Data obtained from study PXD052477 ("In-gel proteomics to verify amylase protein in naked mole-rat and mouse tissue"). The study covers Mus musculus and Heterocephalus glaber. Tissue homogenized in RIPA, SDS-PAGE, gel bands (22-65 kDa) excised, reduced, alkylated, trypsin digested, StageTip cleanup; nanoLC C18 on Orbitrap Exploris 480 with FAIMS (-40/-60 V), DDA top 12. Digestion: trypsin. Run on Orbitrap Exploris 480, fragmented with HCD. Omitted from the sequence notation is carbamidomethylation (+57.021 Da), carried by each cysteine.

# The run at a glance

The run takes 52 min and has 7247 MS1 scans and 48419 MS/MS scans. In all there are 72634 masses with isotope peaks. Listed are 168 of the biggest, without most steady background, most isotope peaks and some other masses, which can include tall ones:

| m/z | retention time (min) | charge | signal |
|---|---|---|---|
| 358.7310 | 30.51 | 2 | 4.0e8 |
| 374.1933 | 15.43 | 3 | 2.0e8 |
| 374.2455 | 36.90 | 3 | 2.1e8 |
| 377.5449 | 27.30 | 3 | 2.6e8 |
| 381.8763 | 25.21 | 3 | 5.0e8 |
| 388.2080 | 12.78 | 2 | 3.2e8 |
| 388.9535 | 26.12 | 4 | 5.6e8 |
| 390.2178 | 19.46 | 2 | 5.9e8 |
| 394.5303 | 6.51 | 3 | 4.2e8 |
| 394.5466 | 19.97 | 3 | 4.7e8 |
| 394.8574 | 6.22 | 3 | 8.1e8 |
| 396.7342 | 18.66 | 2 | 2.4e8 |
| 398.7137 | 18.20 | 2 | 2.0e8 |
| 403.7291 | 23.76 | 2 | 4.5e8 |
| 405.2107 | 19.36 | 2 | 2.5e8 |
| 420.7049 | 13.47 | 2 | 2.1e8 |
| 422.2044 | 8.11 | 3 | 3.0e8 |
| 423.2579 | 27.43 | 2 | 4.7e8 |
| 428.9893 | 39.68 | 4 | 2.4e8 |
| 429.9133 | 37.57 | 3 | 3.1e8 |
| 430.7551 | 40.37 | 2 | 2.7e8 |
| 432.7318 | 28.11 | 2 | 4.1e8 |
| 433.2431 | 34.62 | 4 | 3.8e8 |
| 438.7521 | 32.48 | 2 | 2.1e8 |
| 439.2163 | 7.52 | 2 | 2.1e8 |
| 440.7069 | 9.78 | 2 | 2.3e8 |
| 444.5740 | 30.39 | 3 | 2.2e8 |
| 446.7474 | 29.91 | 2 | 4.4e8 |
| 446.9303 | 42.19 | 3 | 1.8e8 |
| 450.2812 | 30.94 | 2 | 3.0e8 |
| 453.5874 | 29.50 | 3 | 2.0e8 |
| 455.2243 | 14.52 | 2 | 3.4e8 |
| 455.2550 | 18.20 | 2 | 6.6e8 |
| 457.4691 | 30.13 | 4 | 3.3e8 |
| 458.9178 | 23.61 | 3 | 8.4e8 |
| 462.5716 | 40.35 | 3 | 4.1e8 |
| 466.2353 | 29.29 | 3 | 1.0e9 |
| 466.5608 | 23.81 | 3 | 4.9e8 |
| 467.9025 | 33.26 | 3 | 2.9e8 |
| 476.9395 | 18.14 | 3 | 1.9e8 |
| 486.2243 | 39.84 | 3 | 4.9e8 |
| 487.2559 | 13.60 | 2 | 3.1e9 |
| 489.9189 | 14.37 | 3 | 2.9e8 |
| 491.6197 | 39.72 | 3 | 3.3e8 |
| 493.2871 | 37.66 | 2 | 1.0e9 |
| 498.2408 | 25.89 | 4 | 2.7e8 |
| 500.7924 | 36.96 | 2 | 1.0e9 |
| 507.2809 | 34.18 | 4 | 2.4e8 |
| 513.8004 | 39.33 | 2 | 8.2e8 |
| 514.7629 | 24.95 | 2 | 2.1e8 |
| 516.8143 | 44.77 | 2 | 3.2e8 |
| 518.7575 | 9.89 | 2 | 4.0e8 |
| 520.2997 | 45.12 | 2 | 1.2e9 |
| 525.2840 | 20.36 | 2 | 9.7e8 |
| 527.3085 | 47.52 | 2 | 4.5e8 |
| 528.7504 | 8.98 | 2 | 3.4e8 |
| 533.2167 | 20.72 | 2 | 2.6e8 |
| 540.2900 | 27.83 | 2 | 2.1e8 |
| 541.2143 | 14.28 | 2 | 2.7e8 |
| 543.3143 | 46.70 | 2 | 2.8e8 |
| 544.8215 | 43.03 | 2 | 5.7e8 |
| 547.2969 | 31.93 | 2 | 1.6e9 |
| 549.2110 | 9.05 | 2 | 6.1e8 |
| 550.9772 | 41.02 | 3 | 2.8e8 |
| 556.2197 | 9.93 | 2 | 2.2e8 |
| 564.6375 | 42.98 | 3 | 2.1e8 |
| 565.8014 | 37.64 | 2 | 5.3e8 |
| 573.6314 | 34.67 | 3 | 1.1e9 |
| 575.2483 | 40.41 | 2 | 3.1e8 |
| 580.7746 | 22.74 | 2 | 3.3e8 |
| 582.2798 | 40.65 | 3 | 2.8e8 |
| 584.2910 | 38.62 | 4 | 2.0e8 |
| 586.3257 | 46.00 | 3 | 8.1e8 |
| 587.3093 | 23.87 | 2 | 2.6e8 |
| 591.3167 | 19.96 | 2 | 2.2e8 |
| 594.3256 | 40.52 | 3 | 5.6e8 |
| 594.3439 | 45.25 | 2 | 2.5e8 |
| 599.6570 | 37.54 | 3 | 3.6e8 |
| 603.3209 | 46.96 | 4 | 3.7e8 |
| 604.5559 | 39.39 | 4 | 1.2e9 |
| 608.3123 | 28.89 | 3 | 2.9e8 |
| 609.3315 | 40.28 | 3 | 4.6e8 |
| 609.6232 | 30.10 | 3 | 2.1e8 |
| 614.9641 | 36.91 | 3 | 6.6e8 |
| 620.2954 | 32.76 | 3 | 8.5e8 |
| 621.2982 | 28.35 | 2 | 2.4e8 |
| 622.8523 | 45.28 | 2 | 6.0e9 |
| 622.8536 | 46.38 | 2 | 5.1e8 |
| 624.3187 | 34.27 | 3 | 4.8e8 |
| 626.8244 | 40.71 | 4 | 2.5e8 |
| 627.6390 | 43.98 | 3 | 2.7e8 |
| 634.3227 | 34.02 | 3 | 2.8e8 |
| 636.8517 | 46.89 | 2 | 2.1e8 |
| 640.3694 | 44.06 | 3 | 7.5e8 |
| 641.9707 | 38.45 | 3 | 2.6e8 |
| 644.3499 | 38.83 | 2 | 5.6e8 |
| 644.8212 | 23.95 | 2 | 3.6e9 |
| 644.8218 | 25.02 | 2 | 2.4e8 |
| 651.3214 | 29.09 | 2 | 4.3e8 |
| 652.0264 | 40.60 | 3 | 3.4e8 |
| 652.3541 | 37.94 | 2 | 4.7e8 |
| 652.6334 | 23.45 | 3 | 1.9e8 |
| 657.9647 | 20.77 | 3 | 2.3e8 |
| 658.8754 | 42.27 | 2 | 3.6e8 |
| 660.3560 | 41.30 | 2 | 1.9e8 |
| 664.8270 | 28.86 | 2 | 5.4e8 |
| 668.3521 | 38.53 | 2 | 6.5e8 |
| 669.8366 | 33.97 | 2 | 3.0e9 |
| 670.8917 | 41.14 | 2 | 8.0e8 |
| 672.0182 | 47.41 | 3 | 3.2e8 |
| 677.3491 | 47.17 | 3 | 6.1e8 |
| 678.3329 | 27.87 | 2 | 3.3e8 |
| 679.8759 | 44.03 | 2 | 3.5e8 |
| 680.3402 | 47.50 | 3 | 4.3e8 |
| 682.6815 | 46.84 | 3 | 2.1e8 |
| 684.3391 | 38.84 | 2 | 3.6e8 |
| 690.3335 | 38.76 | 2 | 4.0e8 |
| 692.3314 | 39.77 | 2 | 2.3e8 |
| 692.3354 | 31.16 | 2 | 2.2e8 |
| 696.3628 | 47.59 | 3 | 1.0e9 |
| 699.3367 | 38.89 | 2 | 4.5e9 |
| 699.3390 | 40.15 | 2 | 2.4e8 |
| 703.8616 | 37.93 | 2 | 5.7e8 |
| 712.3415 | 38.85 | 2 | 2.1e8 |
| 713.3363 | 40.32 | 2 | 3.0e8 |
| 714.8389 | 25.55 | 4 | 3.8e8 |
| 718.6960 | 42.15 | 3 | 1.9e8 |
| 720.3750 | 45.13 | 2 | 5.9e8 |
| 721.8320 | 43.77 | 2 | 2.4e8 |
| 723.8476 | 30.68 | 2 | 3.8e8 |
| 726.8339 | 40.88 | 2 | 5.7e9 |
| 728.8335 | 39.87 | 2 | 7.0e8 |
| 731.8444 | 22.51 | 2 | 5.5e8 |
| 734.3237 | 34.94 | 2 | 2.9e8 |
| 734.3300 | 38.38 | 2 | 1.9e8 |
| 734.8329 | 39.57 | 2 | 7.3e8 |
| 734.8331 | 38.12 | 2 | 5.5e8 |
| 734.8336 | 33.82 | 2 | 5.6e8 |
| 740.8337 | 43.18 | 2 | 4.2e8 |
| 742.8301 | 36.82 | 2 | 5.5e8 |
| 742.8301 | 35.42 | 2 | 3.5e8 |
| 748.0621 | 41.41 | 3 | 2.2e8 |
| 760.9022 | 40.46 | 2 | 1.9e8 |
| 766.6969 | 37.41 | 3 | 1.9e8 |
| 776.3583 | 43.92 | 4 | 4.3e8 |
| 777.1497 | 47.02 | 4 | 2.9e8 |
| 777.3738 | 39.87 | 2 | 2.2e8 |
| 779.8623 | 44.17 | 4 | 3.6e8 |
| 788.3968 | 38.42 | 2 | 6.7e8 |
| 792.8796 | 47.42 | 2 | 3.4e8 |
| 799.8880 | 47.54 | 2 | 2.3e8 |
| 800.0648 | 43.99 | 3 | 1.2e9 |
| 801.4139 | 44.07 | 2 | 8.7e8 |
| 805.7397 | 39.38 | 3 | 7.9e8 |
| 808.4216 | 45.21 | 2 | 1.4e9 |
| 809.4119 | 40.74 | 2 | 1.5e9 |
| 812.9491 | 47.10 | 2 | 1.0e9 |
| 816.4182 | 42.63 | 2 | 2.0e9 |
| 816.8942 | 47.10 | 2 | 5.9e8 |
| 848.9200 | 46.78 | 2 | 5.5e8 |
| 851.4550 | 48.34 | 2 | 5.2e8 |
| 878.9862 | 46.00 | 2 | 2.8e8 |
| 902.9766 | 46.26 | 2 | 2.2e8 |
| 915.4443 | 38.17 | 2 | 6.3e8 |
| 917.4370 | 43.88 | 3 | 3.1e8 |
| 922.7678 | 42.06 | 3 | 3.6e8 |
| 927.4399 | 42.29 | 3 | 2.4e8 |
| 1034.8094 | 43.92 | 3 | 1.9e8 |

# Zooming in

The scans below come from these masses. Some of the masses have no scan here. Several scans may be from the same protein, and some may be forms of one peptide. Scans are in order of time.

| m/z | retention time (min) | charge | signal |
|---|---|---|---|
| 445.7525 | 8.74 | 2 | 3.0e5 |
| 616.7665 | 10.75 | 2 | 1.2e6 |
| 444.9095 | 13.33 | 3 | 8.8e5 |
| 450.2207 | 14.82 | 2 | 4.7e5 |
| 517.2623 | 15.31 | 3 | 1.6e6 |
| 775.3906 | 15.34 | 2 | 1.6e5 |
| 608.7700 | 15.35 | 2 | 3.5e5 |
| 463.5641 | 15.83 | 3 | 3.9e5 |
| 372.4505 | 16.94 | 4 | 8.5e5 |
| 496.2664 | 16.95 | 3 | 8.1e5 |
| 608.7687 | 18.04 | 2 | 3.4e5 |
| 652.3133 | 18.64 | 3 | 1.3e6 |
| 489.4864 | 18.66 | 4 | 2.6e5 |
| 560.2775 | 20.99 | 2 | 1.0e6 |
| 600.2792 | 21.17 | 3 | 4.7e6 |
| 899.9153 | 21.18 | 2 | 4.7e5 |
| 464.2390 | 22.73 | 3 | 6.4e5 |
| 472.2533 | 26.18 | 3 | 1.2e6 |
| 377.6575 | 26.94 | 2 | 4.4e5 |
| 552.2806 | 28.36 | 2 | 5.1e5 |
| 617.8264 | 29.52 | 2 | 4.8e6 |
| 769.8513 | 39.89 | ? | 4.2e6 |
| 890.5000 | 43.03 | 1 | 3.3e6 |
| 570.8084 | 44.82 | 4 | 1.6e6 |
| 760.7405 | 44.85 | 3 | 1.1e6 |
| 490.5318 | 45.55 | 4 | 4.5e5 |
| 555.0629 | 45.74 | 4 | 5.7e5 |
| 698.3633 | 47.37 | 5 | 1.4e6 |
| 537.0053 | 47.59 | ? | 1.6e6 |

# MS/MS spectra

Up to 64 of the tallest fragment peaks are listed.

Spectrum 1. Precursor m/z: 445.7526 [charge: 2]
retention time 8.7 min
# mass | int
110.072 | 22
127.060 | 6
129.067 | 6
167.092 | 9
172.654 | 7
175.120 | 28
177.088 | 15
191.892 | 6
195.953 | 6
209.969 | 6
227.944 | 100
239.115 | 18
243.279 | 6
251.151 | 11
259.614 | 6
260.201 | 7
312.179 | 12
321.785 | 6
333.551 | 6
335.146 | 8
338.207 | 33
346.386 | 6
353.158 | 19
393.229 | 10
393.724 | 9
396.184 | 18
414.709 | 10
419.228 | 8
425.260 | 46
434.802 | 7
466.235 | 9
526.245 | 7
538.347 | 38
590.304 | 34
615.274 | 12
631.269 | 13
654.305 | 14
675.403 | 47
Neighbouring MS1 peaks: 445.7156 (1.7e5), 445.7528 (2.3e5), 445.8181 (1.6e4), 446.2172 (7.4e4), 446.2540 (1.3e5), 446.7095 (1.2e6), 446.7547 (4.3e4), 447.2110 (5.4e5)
Fragment ions: 110.072: imm. H | 175.120: y1 | 251.151: internal-HI | 312.179: y2 | 335.146: b3-H2O | 338.207: y5(2+) | 353.158: b3 | 393.724: y6-NH3(2+) | 425.260: y3 | 466.235: b4 | 538.347: y4 | 675.403: y5
Leading candidate: SQHIIHR
How sure: very high

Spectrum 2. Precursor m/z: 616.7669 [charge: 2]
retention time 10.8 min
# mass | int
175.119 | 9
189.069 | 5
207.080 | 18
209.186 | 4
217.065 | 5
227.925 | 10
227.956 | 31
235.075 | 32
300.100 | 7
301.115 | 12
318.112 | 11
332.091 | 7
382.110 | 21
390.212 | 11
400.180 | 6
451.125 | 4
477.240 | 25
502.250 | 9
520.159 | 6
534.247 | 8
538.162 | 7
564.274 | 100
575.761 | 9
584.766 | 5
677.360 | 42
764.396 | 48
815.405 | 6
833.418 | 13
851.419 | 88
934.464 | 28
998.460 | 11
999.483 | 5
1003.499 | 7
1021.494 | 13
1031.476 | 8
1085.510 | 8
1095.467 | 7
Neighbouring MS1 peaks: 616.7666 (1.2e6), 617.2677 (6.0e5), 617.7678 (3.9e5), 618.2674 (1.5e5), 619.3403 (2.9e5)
Fragment ions: 175.119: y1 | 207.080: a2 | 217.065: b2-H2O | 235.075: b2 | 318.112: b3-CH4SO | 382.110: b3 | 390.212: y4 | 451.125: b4-H2O | 477.240: y5 | 534.247: y11-H2O(2+) | 538.162: b5-H2O | 564.274: y6 | 584.766: prec-CH4SO(2+) | 677.360: y7 | 764.396: y8 | 833.418: y9-H2O | 851.419: y9 | 934.464: y10-CH4SO | 998.460: y10 | 1021.494: y11-CH4SO | 1085.510: y11
Leading candidate: M[Oxidation]SM[Oxidation]SSISSGSAR
How sure: very high

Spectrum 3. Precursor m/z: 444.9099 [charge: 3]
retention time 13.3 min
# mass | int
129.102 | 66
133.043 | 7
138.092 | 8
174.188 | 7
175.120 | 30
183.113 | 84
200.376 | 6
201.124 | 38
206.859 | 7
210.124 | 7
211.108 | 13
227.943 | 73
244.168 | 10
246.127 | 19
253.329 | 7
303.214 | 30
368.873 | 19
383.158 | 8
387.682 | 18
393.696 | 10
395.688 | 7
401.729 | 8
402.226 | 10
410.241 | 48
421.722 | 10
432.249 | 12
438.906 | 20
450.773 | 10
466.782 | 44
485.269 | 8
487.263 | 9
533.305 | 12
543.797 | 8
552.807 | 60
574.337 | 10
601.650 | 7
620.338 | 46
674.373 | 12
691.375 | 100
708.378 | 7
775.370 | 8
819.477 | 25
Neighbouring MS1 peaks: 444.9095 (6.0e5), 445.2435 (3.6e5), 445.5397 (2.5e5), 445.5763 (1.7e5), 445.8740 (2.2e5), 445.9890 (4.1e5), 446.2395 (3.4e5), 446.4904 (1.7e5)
Fragment ions: 175.120: y1 | 201.124: a2 | 211.108: b2-H2O | 303.214: y2 | 368.873: y10(3+) | 383.158: b4-H2O | 401.729: y7-NH3(2+) | 410.241: y7(2+) | 438.906: prec-H2O(3+) | 466.782: y8(2+) | 533.305: y4 | 543.797: y10-H2O(2+) | 552.807: y10(2+) | 620.338: y5 | 691.375: y6 | 819.477: y7
Leading candidate: EVGDIKASTEKR
How sure: very high

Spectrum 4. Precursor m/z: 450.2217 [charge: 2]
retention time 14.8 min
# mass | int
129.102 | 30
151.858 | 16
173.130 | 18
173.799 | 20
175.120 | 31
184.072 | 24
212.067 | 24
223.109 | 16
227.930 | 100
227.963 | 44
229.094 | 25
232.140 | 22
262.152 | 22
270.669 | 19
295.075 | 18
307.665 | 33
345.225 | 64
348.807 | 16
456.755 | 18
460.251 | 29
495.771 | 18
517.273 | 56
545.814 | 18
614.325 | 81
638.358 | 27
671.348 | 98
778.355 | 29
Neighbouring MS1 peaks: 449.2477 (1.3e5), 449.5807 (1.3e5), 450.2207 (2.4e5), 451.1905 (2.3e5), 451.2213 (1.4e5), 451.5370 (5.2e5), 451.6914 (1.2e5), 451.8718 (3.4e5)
Fragment ions: 175.120: y1 | 212.067: b2-NH3 | 229.094: b2 | 232.140: y2 | 307.665: y6(2+) | 345.225: y3 | 460.251: y4 | 517.273: y5 | 614.325: y6 | 671.348: y7
Leading candidate: NNGPGDLGR
How sure: very high

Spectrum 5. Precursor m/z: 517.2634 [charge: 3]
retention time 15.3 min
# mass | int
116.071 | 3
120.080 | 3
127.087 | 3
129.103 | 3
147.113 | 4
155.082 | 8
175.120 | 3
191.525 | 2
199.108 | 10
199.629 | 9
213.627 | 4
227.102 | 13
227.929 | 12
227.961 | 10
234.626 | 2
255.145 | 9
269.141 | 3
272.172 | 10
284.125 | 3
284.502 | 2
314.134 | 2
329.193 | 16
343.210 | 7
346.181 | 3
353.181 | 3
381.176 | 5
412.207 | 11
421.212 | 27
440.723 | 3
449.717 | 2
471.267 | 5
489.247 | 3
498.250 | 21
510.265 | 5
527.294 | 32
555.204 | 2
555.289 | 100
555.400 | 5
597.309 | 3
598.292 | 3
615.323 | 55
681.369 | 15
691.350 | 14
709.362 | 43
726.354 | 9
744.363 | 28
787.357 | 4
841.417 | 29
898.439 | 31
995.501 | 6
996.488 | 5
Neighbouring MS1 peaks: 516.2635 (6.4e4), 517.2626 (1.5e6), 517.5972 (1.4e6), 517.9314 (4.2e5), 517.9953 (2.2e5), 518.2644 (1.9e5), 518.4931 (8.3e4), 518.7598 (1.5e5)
Fragment ions: 127.087: internal-PG-CO | 155.082: internal-PG | 175.120: y1 | 199.108: internal-TP | 213.627: b4(2+) | 227.102: internal-PE | 255.145: y2-NH3 | 269.141: b5-H2O(2+) | 272.172: y2 | 284.125: internal-EPG | 314.134: internal-PES | 329.193: b3 | 343.210: y3 | 346.181: b7-H2O(2+) | 381.176: internal-PEPG | 412.207: y8-H2O(2+) | 421.212: y8(2+) | 471.267: y4 | 489.247: y10-H2O(2+) | 498.250: y10(2+) | 527.294: a5 | 555.289: b5 | 597.309: y6-H2O | 598.292: y6-NH3 | 615.323: y6 | 681.369: a7 | 691.350: b7-H2O | 709.362: b7 | 726.354: y7-H2O | 744.363: y7 | 841.417: y8 | 898.439: y9 | 995.501: y10
Leading candidate: RATPEPGPESGQAPR
How sure: very high

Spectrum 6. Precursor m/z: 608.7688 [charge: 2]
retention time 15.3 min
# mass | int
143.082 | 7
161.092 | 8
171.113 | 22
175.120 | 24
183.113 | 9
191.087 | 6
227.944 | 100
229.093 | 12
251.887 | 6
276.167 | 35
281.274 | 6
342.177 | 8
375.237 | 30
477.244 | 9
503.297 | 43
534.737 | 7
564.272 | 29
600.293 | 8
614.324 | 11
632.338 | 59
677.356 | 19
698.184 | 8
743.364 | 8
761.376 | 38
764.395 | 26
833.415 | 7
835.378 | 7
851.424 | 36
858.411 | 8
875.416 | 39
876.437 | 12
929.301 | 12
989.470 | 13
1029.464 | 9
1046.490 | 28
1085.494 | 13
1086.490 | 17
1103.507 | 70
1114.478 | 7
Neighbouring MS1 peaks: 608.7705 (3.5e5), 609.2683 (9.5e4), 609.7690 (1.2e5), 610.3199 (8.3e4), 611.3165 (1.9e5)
Relative to scan 2, the neutral mass is about 16.00 Da lighter. The peaks in common include that scan's y1, y5, y6, y7, y8, y9 and y11.
Fragment ions: 175.120: y1 | 191.087: a2 | 477.244: y5 | 534.737: y11-NH3(2+) | 564.272: y6 | 677.356: y7 | 764.395: y8 | 833.415: y9-H2O | 851.424: y9 | 1085.494: y11
Leading candidate: MSM[Oxidation]SSISSGSAR
How sure: high

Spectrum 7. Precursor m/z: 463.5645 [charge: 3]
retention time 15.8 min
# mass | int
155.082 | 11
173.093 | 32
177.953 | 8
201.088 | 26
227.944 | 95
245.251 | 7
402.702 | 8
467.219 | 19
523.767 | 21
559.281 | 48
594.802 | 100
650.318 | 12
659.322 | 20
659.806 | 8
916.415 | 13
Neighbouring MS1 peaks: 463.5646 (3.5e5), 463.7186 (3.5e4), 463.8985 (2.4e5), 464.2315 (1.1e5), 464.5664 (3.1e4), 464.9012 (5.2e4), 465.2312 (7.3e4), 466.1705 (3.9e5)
Fragment ions: 173.093: a2 | 201.088: b2 | 402.702: y6(2+) | 467.219: y7(2+) | 523.767: y8(2+) | 559.281: y9(2+) | 594.802: y10(2+) | 650.318: y11-H2O(2+) | 659.322: y11(2+) | 916.415: y7-NH3
Leading candidate: AEAALEEESRQR
How sure: very high

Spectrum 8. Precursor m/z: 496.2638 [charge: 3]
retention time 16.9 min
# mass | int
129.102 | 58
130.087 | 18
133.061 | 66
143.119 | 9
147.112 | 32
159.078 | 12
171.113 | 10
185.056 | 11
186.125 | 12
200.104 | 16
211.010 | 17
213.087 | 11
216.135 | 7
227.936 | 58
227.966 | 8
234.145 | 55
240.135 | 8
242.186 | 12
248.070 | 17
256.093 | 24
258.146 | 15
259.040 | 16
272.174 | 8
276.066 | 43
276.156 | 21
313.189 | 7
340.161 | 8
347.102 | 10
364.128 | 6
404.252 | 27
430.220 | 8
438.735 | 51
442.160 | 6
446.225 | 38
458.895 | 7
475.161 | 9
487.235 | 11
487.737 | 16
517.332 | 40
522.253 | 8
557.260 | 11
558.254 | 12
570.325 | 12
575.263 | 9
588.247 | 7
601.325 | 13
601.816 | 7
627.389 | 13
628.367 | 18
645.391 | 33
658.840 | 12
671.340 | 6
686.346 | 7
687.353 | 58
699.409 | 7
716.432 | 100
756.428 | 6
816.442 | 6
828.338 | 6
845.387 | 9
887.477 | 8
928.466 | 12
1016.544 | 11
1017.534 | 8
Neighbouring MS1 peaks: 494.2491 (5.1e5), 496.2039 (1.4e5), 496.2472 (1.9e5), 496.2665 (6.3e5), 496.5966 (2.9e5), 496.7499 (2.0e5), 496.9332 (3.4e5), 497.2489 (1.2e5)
Fragment ions: 129.102: y1-H2O | 130.087: y1-NH3 | 143.119: a2 | 147.112: y1 | 171.113: b2 | 216.135: y2-H2O | 234.145: y2 | 258.146: a3 | 446.225: y4 | 557.260: y5-H2O | 575.263: y5 | 601.325: y11(2+) | 658.840: y12(2+) | 671.340: b7 | 687.353: y13(2+) | 816.442: y7 | 887.477: y8 | 1016.544: y9
Leading candidate: LGN[Deamidated]GKEAKLEPDSK
How sure: very high

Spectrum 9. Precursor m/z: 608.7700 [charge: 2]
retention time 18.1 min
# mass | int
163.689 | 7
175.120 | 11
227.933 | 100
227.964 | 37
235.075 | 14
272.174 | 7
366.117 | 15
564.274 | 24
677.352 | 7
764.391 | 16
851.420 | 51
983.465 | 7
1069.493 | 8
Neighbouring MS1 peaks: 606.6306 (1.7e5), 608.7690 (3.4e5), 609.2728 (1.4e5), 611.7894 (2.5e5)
The same precursor as scan 6, but 3 min later. A modification may sit on another residue here, which would move the fragments between the two sites. The peaks in common include that scan's y1, y6, y7, y8 and y9.
Fragment ions: 175.120: y1 | 235.075: b2 | 366.117: b3 | 564.274: y6 | 677.352: y7 | 764.391: y8 | 851.420: y9 | 1069.493: y11
Leading candidate: M[Oxidation]SMSSISSGSAR
How sure: very high

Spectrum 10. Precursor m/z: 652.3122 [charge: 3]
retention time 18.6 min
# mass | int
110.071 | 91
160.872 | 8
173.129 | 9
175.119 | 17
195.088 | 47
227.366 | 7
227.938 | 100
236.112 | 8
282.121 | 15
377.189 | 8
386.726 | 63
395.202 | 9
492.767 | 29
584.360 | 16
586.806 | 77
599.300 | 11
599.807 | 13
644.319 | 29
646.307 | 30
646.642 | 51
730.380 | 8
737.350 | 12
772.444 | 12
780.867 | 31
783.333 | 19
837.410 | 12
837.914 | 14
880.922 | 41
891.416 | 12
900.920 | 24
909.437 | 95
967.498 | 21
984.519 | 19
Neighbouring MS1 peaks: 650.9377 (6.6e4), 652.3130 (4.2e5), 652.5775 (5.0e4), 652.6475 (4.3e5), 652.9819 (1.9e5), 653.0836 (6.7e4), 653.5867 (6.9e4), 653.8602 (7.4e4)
Fragment ions: 110.071: imm. H | 175.119: y1 | 195.088: b2 | 282.121: b3 | 386.726: y7(2+) | 395.202: b4 | 492.767: y9(2+) | 584.360: y5 | 586.806: y11(2+) | 644.319: y12(2+) | 646.307: prec-H2O(3+) | 646.642: prec-NH3(3+) | 737.350: y14(2+) | 772.444: y7 | 780.867: y15(2+) | 783.333: b8 | 837.410: y16(2+) | 837.914: y16(2+)+i | 880.922: y17(2+) | 900.920: y18-NH3(2+) | 909.437: y18(2+) | 967.498: y9-NH3 | 984.519: y9
Leading candidate: HGSLSADDSTPDTSPGVRR
How sure: very high

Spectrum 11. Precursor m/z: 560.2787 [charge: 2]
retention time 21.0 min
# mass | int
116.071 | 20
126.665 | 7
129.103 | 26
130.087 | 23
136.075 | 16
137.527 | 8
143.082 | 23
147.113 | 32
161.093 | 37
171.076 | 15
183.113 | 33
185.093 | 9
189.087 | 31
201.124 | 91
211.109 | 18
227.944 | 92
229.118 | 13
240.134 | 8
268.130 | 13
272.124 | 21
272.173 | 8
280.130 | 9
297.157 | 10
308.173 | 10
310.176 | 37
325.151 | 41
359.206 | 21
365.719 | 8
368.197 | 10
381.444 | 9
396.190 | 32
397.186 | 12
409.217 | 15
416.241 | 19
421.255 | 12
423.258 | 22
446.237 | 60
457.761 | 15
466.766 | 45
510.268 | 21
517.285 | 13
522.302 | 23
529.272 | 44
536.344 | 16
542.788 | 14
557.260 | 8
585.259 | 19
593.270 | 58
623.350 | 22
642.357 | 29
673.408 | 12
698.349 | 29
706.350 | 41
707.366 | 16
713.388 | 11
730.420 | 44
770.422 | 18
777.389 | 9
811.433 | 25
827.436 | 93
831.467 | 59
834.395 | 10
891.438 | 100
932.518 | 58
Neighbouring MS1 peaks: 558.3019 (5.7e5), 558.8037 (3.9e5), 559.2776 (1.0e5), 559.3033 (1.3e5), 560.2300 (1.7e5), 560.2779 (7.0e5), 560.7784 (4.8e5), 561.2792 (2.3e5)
Fragment ions: 201.124: a2 | 211.109: b2-H2O | 229.118: b2 | 268.130: b3-H2O | 272.124: internal-SPS | 325.151: b4-H2O | 359.206: y3 | 396.190: b5-H2O | 446.237: y4 | 529.272: y5-CH4SO | 593.270: y5 | 642.357: y6-CH4SO | 706.350: y6 | 713.388: y7-CH4SO | 777.389: y7 | 827.436: y9-CH4SO | 891.438: y9
Leading candidate: EVGGALM[Oxidation]SPSR
How sure: very high

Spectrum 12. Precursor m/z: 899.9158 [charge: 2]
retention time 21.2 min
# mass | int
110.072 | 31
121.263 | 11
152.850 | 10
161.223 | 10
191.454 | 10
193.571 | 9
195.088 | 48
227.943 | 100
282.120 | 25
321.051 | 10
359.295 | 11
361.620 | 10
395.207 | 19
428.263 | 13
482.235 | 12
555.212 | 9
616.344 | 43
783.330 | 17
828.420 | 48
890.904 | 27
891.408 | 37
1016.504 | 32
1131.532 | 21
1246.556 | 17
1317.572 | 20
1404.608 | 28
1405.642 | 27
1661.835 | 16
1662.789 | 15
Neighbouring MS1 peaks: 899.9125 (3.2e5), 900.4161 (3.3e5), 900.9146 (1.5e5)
Relative to scan 10, this peptide measures about 156.10 Da lighter. Recurring here: that scan's b2, b3, b4 and b8. Moved by the same mass: that scan's y5 to 428.263 (y4 here), y7 to 616.344 (y6 here), y9 to 828.420 (y8 here).
Fragment ions: 110.072: imm. H | 195.088: b2 | 282.120: b3 | 395.207: b4 | 428.263: y4 | 482.235: b5 | 616.344: y6 | 783.330: b8 | 828.420: y8 | 890.904: prec-H2O(2+) | 891.408: prec-NH3(2+) | 1016.504: y10 | 1131.532: y11 | 1246.556: y12
Leading candidate: HGSLSADDSTPDTSPGVR
How sure: very high

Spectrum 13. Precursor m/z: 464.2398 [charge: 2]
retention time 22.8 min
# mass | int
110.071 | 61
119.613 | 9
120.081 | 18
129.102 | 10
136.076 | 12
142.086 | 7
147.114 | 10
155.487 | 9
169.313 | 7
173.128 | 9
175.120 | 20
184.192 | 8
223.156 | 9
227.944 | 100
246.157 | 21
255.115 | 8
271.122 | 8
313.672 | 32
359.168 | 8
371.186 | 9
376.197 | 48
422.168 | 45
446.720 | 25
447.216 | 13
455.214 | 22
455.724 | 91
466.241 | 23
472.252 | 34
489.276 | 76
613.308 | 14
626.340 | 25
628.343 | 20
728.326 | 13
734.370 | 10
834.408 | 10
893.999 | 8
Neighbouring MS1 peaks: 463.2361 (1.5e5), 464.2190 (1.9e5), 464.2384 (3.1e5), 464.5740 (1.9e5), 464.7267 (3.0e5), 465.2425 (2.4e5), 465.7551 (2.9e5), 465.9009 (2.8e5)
Fragment ions: no assignments
Leading candidate: no confident match

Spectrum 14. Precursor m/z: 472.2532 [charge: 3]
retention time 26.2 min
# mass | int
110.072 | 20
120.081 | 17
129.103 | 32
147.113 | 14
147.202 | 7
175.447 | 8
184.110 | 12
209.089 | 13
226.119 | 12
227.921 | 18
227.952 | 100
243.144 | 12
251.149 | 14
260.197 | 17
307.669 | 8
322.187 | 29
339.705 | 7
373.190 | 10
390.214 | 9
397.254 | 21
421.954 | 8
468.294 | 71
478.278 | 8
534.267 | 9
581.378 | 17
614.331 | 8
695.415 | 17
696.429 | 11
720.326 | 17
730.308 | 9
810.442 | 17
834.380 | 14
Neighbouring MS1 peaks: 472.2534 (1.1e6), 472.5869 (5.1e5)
Fragment ions: 110.072: imm. H | 120.081: imm. F | 129.103: y1-H2O | 147.113: y1 | 226.119: b2-NH3 | 243.144: b2 | 251.149: internal-HL | 260.197: y2 | 322.187: internal-IAH | 339.705: y6-NH3(2+) | 373.190: b3-NH3 | 390.214: b3 | 397.254: y3 | 468.294: y4 | 534.267: b5 | 581.378: y5 | 695.415: y6 | 720.326: b7 | 810.442: y7 | 834.380: b8
Leading candidate: NKFGSADNIAHLK
How sure: very high

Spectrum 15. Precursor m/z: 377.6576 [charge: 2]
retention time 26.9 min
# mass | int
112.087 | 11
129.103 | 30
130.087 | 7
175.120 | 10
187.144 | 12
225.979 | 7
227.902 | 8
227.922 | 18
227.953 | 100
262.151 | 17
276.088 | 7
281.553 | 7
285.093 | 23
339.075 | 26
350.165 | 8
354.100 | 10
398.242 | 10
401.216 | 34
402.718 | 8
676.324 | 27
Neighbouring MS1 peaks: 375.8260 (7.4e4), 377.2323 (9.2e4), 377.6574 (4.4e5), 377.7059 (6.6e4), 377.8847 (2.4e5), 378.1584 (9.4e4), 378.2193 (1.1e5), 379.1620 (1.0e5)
Fragment ions: no assignments
Leading candidate: no peptide assigned

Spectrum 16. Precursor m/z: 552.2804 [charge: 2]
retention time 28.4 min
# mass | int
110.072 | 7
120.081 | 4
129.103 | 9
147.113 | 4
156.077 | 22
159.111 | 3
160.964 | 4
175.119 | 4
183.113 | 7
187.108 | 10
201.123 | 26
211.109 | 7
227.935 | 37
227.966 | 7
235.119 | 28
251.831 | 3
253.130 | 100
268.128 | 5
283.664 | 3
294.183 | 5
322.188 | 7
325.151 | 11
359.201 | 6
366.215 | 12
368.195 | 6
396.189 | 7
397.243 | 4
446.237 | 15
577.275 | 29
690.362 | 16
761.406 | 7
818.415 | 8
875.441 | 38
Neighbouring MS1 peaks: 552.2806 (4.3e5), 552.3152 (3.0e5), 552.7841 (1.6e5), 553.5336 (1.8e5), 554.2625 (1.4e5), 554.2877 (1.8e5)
Against scan 11, the neutral mass is about 16.00 Da lighter. Recurring here: scan 11's y3 and y4. Moved by the same mass: scan 11's y5 to 577.275, y6 to 690.362, y7 to 761.406, y9 to 875.441.
Fragment ions: 175.119: y1 | 201.123: a2 | 211.109: b2-H2O | 268.128: b3-H2O | 325.151: b4-H2O | 359.201: y3 | 396.189: b5-H2O | 446.237: y4 | 577.275: y5 | 690.362: y6 | 761.406: y7 | 818.415: y8 | 875.441: y9
Leading candidate: EVGGALMSPSR
How sure: very high

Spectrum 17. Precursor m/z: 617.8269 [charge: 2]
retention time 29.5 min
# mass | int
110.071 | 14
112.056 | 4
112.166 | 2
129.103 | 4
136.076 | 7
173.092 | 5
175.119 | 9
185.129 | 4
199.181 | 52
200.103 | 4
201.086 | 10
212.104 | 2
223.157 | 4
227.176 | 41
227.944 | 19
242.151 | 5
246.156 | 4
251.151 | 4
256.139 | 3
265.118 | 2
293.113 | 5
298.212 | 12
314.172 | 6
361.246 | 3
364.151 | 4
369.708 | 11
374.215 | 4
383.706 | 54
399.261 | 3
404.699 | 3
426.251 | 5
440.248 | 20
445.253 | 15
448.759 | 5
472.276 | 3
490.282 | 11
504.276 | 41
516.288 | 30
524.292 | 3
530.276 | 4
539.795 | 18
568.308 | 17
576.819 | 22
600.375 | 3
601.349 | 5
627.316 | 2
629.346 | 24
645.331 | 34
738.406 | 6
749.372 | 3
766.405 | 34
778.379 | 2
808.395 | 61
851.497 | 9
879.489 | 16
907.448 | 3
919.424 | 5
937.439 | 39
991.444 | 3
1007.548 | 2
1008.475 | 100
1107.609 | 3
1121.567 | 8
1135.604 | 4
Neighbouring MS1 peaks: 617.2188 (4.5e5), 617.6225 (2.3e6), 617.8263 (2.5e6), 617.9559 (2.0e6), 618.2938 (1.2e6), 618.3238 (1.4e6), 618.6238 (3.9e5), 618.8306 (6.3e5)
Fragment ions: 136.076: imm. Y | 173.092: internal-AE-CO | 175.119: y1 | 185.129: internal-LA | 199.181: a2 | 200.103: internal-AQ | 201.086: internal-AE | 227.176: b2 | 246.156: y2 | 265.118: internal-EY-CO | 293.113: internal-EY | 298.212: b3 | 314.172: internal-LAE | 364.151: internal-AEY | 374.215: y3 | 404.699: y7(2+) | 445.253: y4 | 516.288: y5 | 627.316: y6-H2O | 645.331: y6 | 808.395: y7 | 919.424: y8-H2O | 937.439: y8 | 991.444: y9-NH3 | 1008.475: y9 | 1121.567: y10
Leading candidate: LLAEYEAAQAR
How sure: very high

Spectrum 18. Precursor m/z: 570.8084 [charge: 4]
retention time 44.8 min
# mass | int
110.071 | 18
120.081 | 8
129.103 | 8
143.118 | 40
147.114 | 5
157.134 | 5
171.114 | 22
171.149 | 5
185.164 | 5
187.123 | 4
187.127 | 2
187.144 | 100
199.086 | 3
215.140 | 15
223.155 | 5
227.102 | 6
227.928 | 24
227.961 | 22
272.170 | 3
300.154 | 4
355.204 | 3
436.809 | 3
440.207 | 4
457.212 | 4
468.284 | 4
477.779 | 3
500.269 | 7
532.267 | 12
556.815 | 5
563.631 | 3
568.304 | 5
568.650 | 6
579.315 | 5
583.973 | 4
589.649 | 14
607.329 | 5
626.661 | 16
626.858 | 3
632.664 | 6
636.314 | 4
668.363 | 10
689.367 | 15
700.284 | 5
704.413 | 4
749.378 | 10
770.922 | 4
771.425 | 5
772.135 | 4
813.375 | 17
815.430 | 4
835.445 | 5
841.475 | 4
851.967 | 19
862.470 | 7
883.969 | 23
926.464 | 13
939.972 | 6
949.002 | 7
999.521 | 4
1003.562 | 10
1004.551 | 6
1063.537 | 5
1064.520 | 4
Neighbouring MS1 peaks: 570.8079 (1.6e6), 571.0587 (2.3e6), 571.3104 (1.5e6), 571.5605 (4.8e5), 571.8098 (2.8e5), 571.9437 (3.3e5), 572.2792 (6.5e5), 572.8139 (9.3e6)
Fragment ions: 110.071: imm. H | 129.103: y1-H2O | 143.118: internal-LG-CO | 147.114: y1 | 171.114: internal-LG | 187.144: a2 | 215.140: b2 | 227.102: internal-EP | 300.154: internal-GIE | 457.212: y3 | 468.284: internal-PEKL | 500.269: y8-CH4SO(2+) | 532.267: y8(2+) | 589.649: y14(3+) | 632.664: y15(3+) | 689.367: y17(3+) | 704.413: internal-PEKLVH | 770.922: y12(2+) | 771.425: y12(2+)+i | 813.375: y6 | 835.445: y13(2+) | 851.967: y14-CH4SO(2+) | 862.470: y7-CH4SO | 883.969: y14(2+) | 926.464: y7 | 939.972: y15-NH3(2+) | 1063.537: y8
Leading candidate: TLGIEPEKLVHHILQDM[Oxidation]YK
How sure: very high

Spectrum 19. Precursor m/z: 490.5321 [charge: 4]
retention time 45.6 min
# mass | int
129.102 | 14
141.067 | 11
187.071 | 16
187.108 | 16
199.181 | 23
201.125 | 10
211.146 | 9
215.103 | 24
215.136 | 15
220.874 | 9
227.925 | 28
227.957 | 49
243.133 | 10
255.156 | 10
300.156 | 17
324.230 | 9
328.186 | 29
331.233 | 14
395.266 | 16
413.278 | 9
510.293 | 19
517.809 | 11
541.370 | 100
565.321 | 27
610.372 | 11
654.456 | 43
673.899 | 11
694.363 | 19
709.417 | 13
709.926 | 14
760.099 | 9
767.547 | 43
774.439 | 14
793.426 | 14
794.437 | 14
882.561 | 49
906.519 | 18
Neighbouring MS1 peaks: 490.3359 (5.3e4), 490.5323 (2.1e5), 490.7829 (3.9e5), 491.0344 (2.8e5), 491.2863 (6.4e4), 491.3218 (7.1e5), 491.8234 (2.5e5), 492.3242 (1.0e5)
Fragment ions: 187.071: b2 | 300.156: b3 | 517.809: y9(2+) | 565.321: y5 | 673.899: y12(2+) | 694.363: y6 | 709.417: y13(2+) | 793.426: y7 | 906.519: y8
Leading candidate: ADLLEAQALKLVEGPHVR
How sure: very high

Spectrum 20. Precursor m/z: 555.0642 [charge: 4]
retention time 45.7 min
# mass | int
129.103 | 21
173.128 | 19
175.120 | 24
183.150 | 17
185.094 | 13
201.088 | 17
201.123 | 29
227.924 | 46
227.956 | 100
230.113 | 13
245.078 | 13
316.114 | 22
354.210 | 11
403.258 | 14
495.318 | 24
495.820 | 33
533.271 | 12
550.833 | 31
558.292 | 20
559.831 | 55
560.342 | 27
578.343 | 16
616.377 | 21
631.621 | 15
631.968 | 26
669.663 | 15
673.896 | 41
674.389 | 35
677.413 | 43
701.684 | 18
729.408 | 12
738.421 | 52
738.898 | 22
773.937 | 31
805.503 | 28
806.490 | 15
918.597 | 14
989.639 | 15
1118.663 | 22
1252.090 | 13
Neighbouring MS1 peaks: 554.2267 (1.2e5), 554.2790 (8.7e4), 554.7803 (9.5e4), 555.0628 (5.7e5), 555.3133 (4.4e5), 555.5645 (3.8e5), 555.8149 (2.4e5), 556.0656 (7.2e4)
Fragment ions: 173.128: a2 | 175.120: y1 | 201.088: internal-AE | 201.123: b2 | 230.113: internal-TQ | 245.078: internal-ED | 316.114: internal-AED | 403.258: y6(2+) | 495.318: y8(2+) | 550.833: y9-H2O(2+) | 558.292: b5 | 559.831: y9(2+) | 578.343: y4 | 616.377: y10(2+) | 673.896: y11(2+) | 677.413: y5 | 729.408: y12-H2O(2+) | 738.421: y12(2+) | 773.937: y13(2+) | 805.503: y6 | 918.597: y7 | 989.639: y8 | 1118.663: y9
Leading candidate: VTQTQLAEDIEALKVQFKR
How sure: very high

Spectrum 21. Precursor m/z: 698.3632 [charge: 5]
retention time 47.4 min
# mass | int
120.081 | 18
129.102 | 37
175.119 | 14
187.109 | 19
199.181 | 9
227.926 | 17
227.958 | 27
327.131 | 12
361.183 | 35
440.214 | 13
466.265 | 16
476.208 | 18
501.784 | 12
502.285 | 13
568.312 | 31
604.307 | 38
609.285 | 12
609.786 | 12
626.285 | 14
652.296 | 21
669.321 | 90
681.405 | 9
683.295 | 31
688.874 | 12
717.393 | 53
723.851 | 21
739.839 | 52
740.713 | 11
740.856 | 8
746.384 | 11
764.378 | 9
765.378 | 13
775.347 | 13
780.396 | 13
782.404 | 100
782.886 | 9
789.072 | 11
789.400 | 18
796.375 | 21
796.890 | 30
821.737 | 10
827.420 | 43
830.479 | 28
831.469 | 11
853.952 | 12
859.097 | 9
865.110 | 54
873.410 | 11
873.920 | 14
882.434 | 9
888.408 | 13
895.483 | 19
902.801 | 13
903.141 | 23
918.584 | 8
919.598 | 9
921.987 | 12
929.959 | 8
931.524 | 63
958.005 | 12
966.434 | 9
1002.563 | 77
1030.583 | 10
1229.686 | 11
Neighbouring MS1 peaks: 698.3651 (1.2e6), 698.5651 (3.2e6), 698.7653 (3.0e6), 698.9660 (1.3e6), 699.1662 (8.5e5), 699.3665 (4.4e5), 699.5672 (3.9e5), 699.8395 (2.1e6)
Fragment ions: 120.081: imm. F | 175.119: y1 | 187.109: a2 | 327.131: internal-PDN | 361.183: y3 | 440.214: internal-PDNI | 466.265: y8(2+) | 476.208: y4 | 501.784: y9(2+) | 502.285: y9(2+)+i | 604.307: y5 | 652.296: b6-NH3 | 669.321: b6 | 688.874: y12(2+) | 717.393: y6 | 746.384: y13(2+) | 765.378: b7-NH3 | 782.404: b7 | 789.072: y21(3+) | 789.400: y21(3+)+i | 827.420: y22(3+) | 830.479: y7 | 865.110: y23(3+) | 895.483: b8 | 902.801: y24(3+) | 903.141: y24(3+)+i | 921.987: y16(2+) | 931.524: y8 | 1002.563: y9 | 1229.686: y11
Leading candidate: DVKPDNILLDEQGHAHLTDFNIATIIKDGER
How sure: very high

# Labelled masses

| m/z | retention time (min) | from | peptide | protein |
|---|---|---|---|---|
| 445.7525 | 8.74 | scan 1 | SQHIIHR | Stk32c |
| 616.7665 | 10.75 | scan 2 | M[Oxidation]SM[Oxidation]SSISSGSAR | Stk32c |
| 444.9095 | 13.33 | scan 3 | EVGDIKASTEKR | Thumpd1 |
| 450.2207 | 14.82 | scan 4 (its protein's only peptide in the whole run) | NNGPGDLGR | Zcchc18 (rests on one peptide) |
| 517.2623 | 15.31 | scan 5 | RATPEPGPESGQAPR | C2cd4c |
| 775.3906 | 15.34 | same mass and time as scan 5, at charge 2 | RATPEPGPESGQAPR | C2cd4c |
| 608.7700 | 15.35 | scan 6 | MSM[Oxidation]SSISSGSAR | Stk32c |
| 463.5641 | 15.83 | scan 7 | AEAALEEESRQR | Smarce1 |
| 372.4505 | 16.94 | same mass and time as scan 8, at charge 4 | LGN[Deamidated]GKEAKLEPDSK | Thumpd1 |
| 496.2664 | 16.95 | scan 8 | LGN[Deamidated]GKEAKLEPDSK | Thumpd1 |
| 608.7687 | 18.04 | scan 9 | M[Oxidation]SMSSISSGSAR | Stk32c |
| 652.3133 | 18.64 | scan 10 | HGSLSADDSTPDTSPGVRR | C2cd4c |
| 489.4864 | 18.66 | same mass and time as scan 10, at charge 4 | HGSLSADDSTPDTSPGVRR | C2cd4c |
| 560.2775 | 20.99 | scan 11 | EVGGALM[Oxidation]SPSR | C2cd4c |
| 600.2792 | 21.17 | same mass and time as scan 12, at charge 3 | HGSLSADDSTPDTSPGVR | C2cd4c |
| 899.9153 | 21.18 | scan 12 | HGSLSADDSTPDTSPGVR | C2cd4c |
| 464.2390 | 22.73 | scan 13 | no label | - |
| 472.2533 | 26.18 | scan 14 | NKFGSADNIAHLK | Tmcc3 (or a close relative) |
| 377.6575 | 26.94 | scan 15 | no label | - |
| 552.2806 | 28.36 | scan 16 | EVGGALMSPSR | C2cd4c |
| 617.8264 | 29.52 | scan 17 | LLAEYEAAQAR | C2cd4c |
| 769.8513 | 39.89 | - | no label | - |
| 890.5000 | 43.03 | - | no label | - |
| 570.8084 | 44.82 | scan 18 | TLGIEPEKLVHHILQDM[Oxidation]YK | Thumpd1 |
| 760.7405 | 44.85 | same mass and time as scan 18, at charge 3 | TLGIEPEKLVHHILQDM[Oxidation]YK | Thumpd1 |
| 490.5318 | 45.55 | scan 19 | ADLLEAQALKLVEGPHVR | Mlycd |
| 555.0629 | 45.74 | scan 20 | VTQTQLAEDIEALKVQFKR | Tmcc3 |
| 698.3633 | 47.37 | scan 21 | DVKPDNILLDEQGHAHLTDFNIATIIKDGER | Stk32c |
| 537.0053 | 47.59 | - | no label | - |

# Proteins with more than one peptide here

- Scans 1, 2, 6, 9 and 21: 3 peptides of Serine/threonine-protein kinase 32C (Stk32c, Q8QZV4, Mus musculus). These scans cover residues 68-79 and 210-247 of its 488 residues.
- Scans 3, 8 and 18: 3 peptides of THUMP domain-containing protein 1 (Thumpd1, Q99J36, Mus musculus). These scans cover residues 102-113, 132-150 and 280-293 of its 350 residues.
- Scans 5, 10, 11, 12, 16 and 17: 5 peptides of C2 calcium-dependent domain-containing protein 4C (C2cd4c, Q5HZI2, Mus musculus). These scans cover residues 196-206, 257-275, 280-294 and 309-319 of its 419 residues.
- Scans 14 and 20: 2 peptides of Transmembrane and coiled-coil domain protein 3 (Tmcc3, Q8R310, Mus musculus). These scans cover residues 212-224 and 299-317 of its 477 residues. 1 of the peptides could also come from a close relative.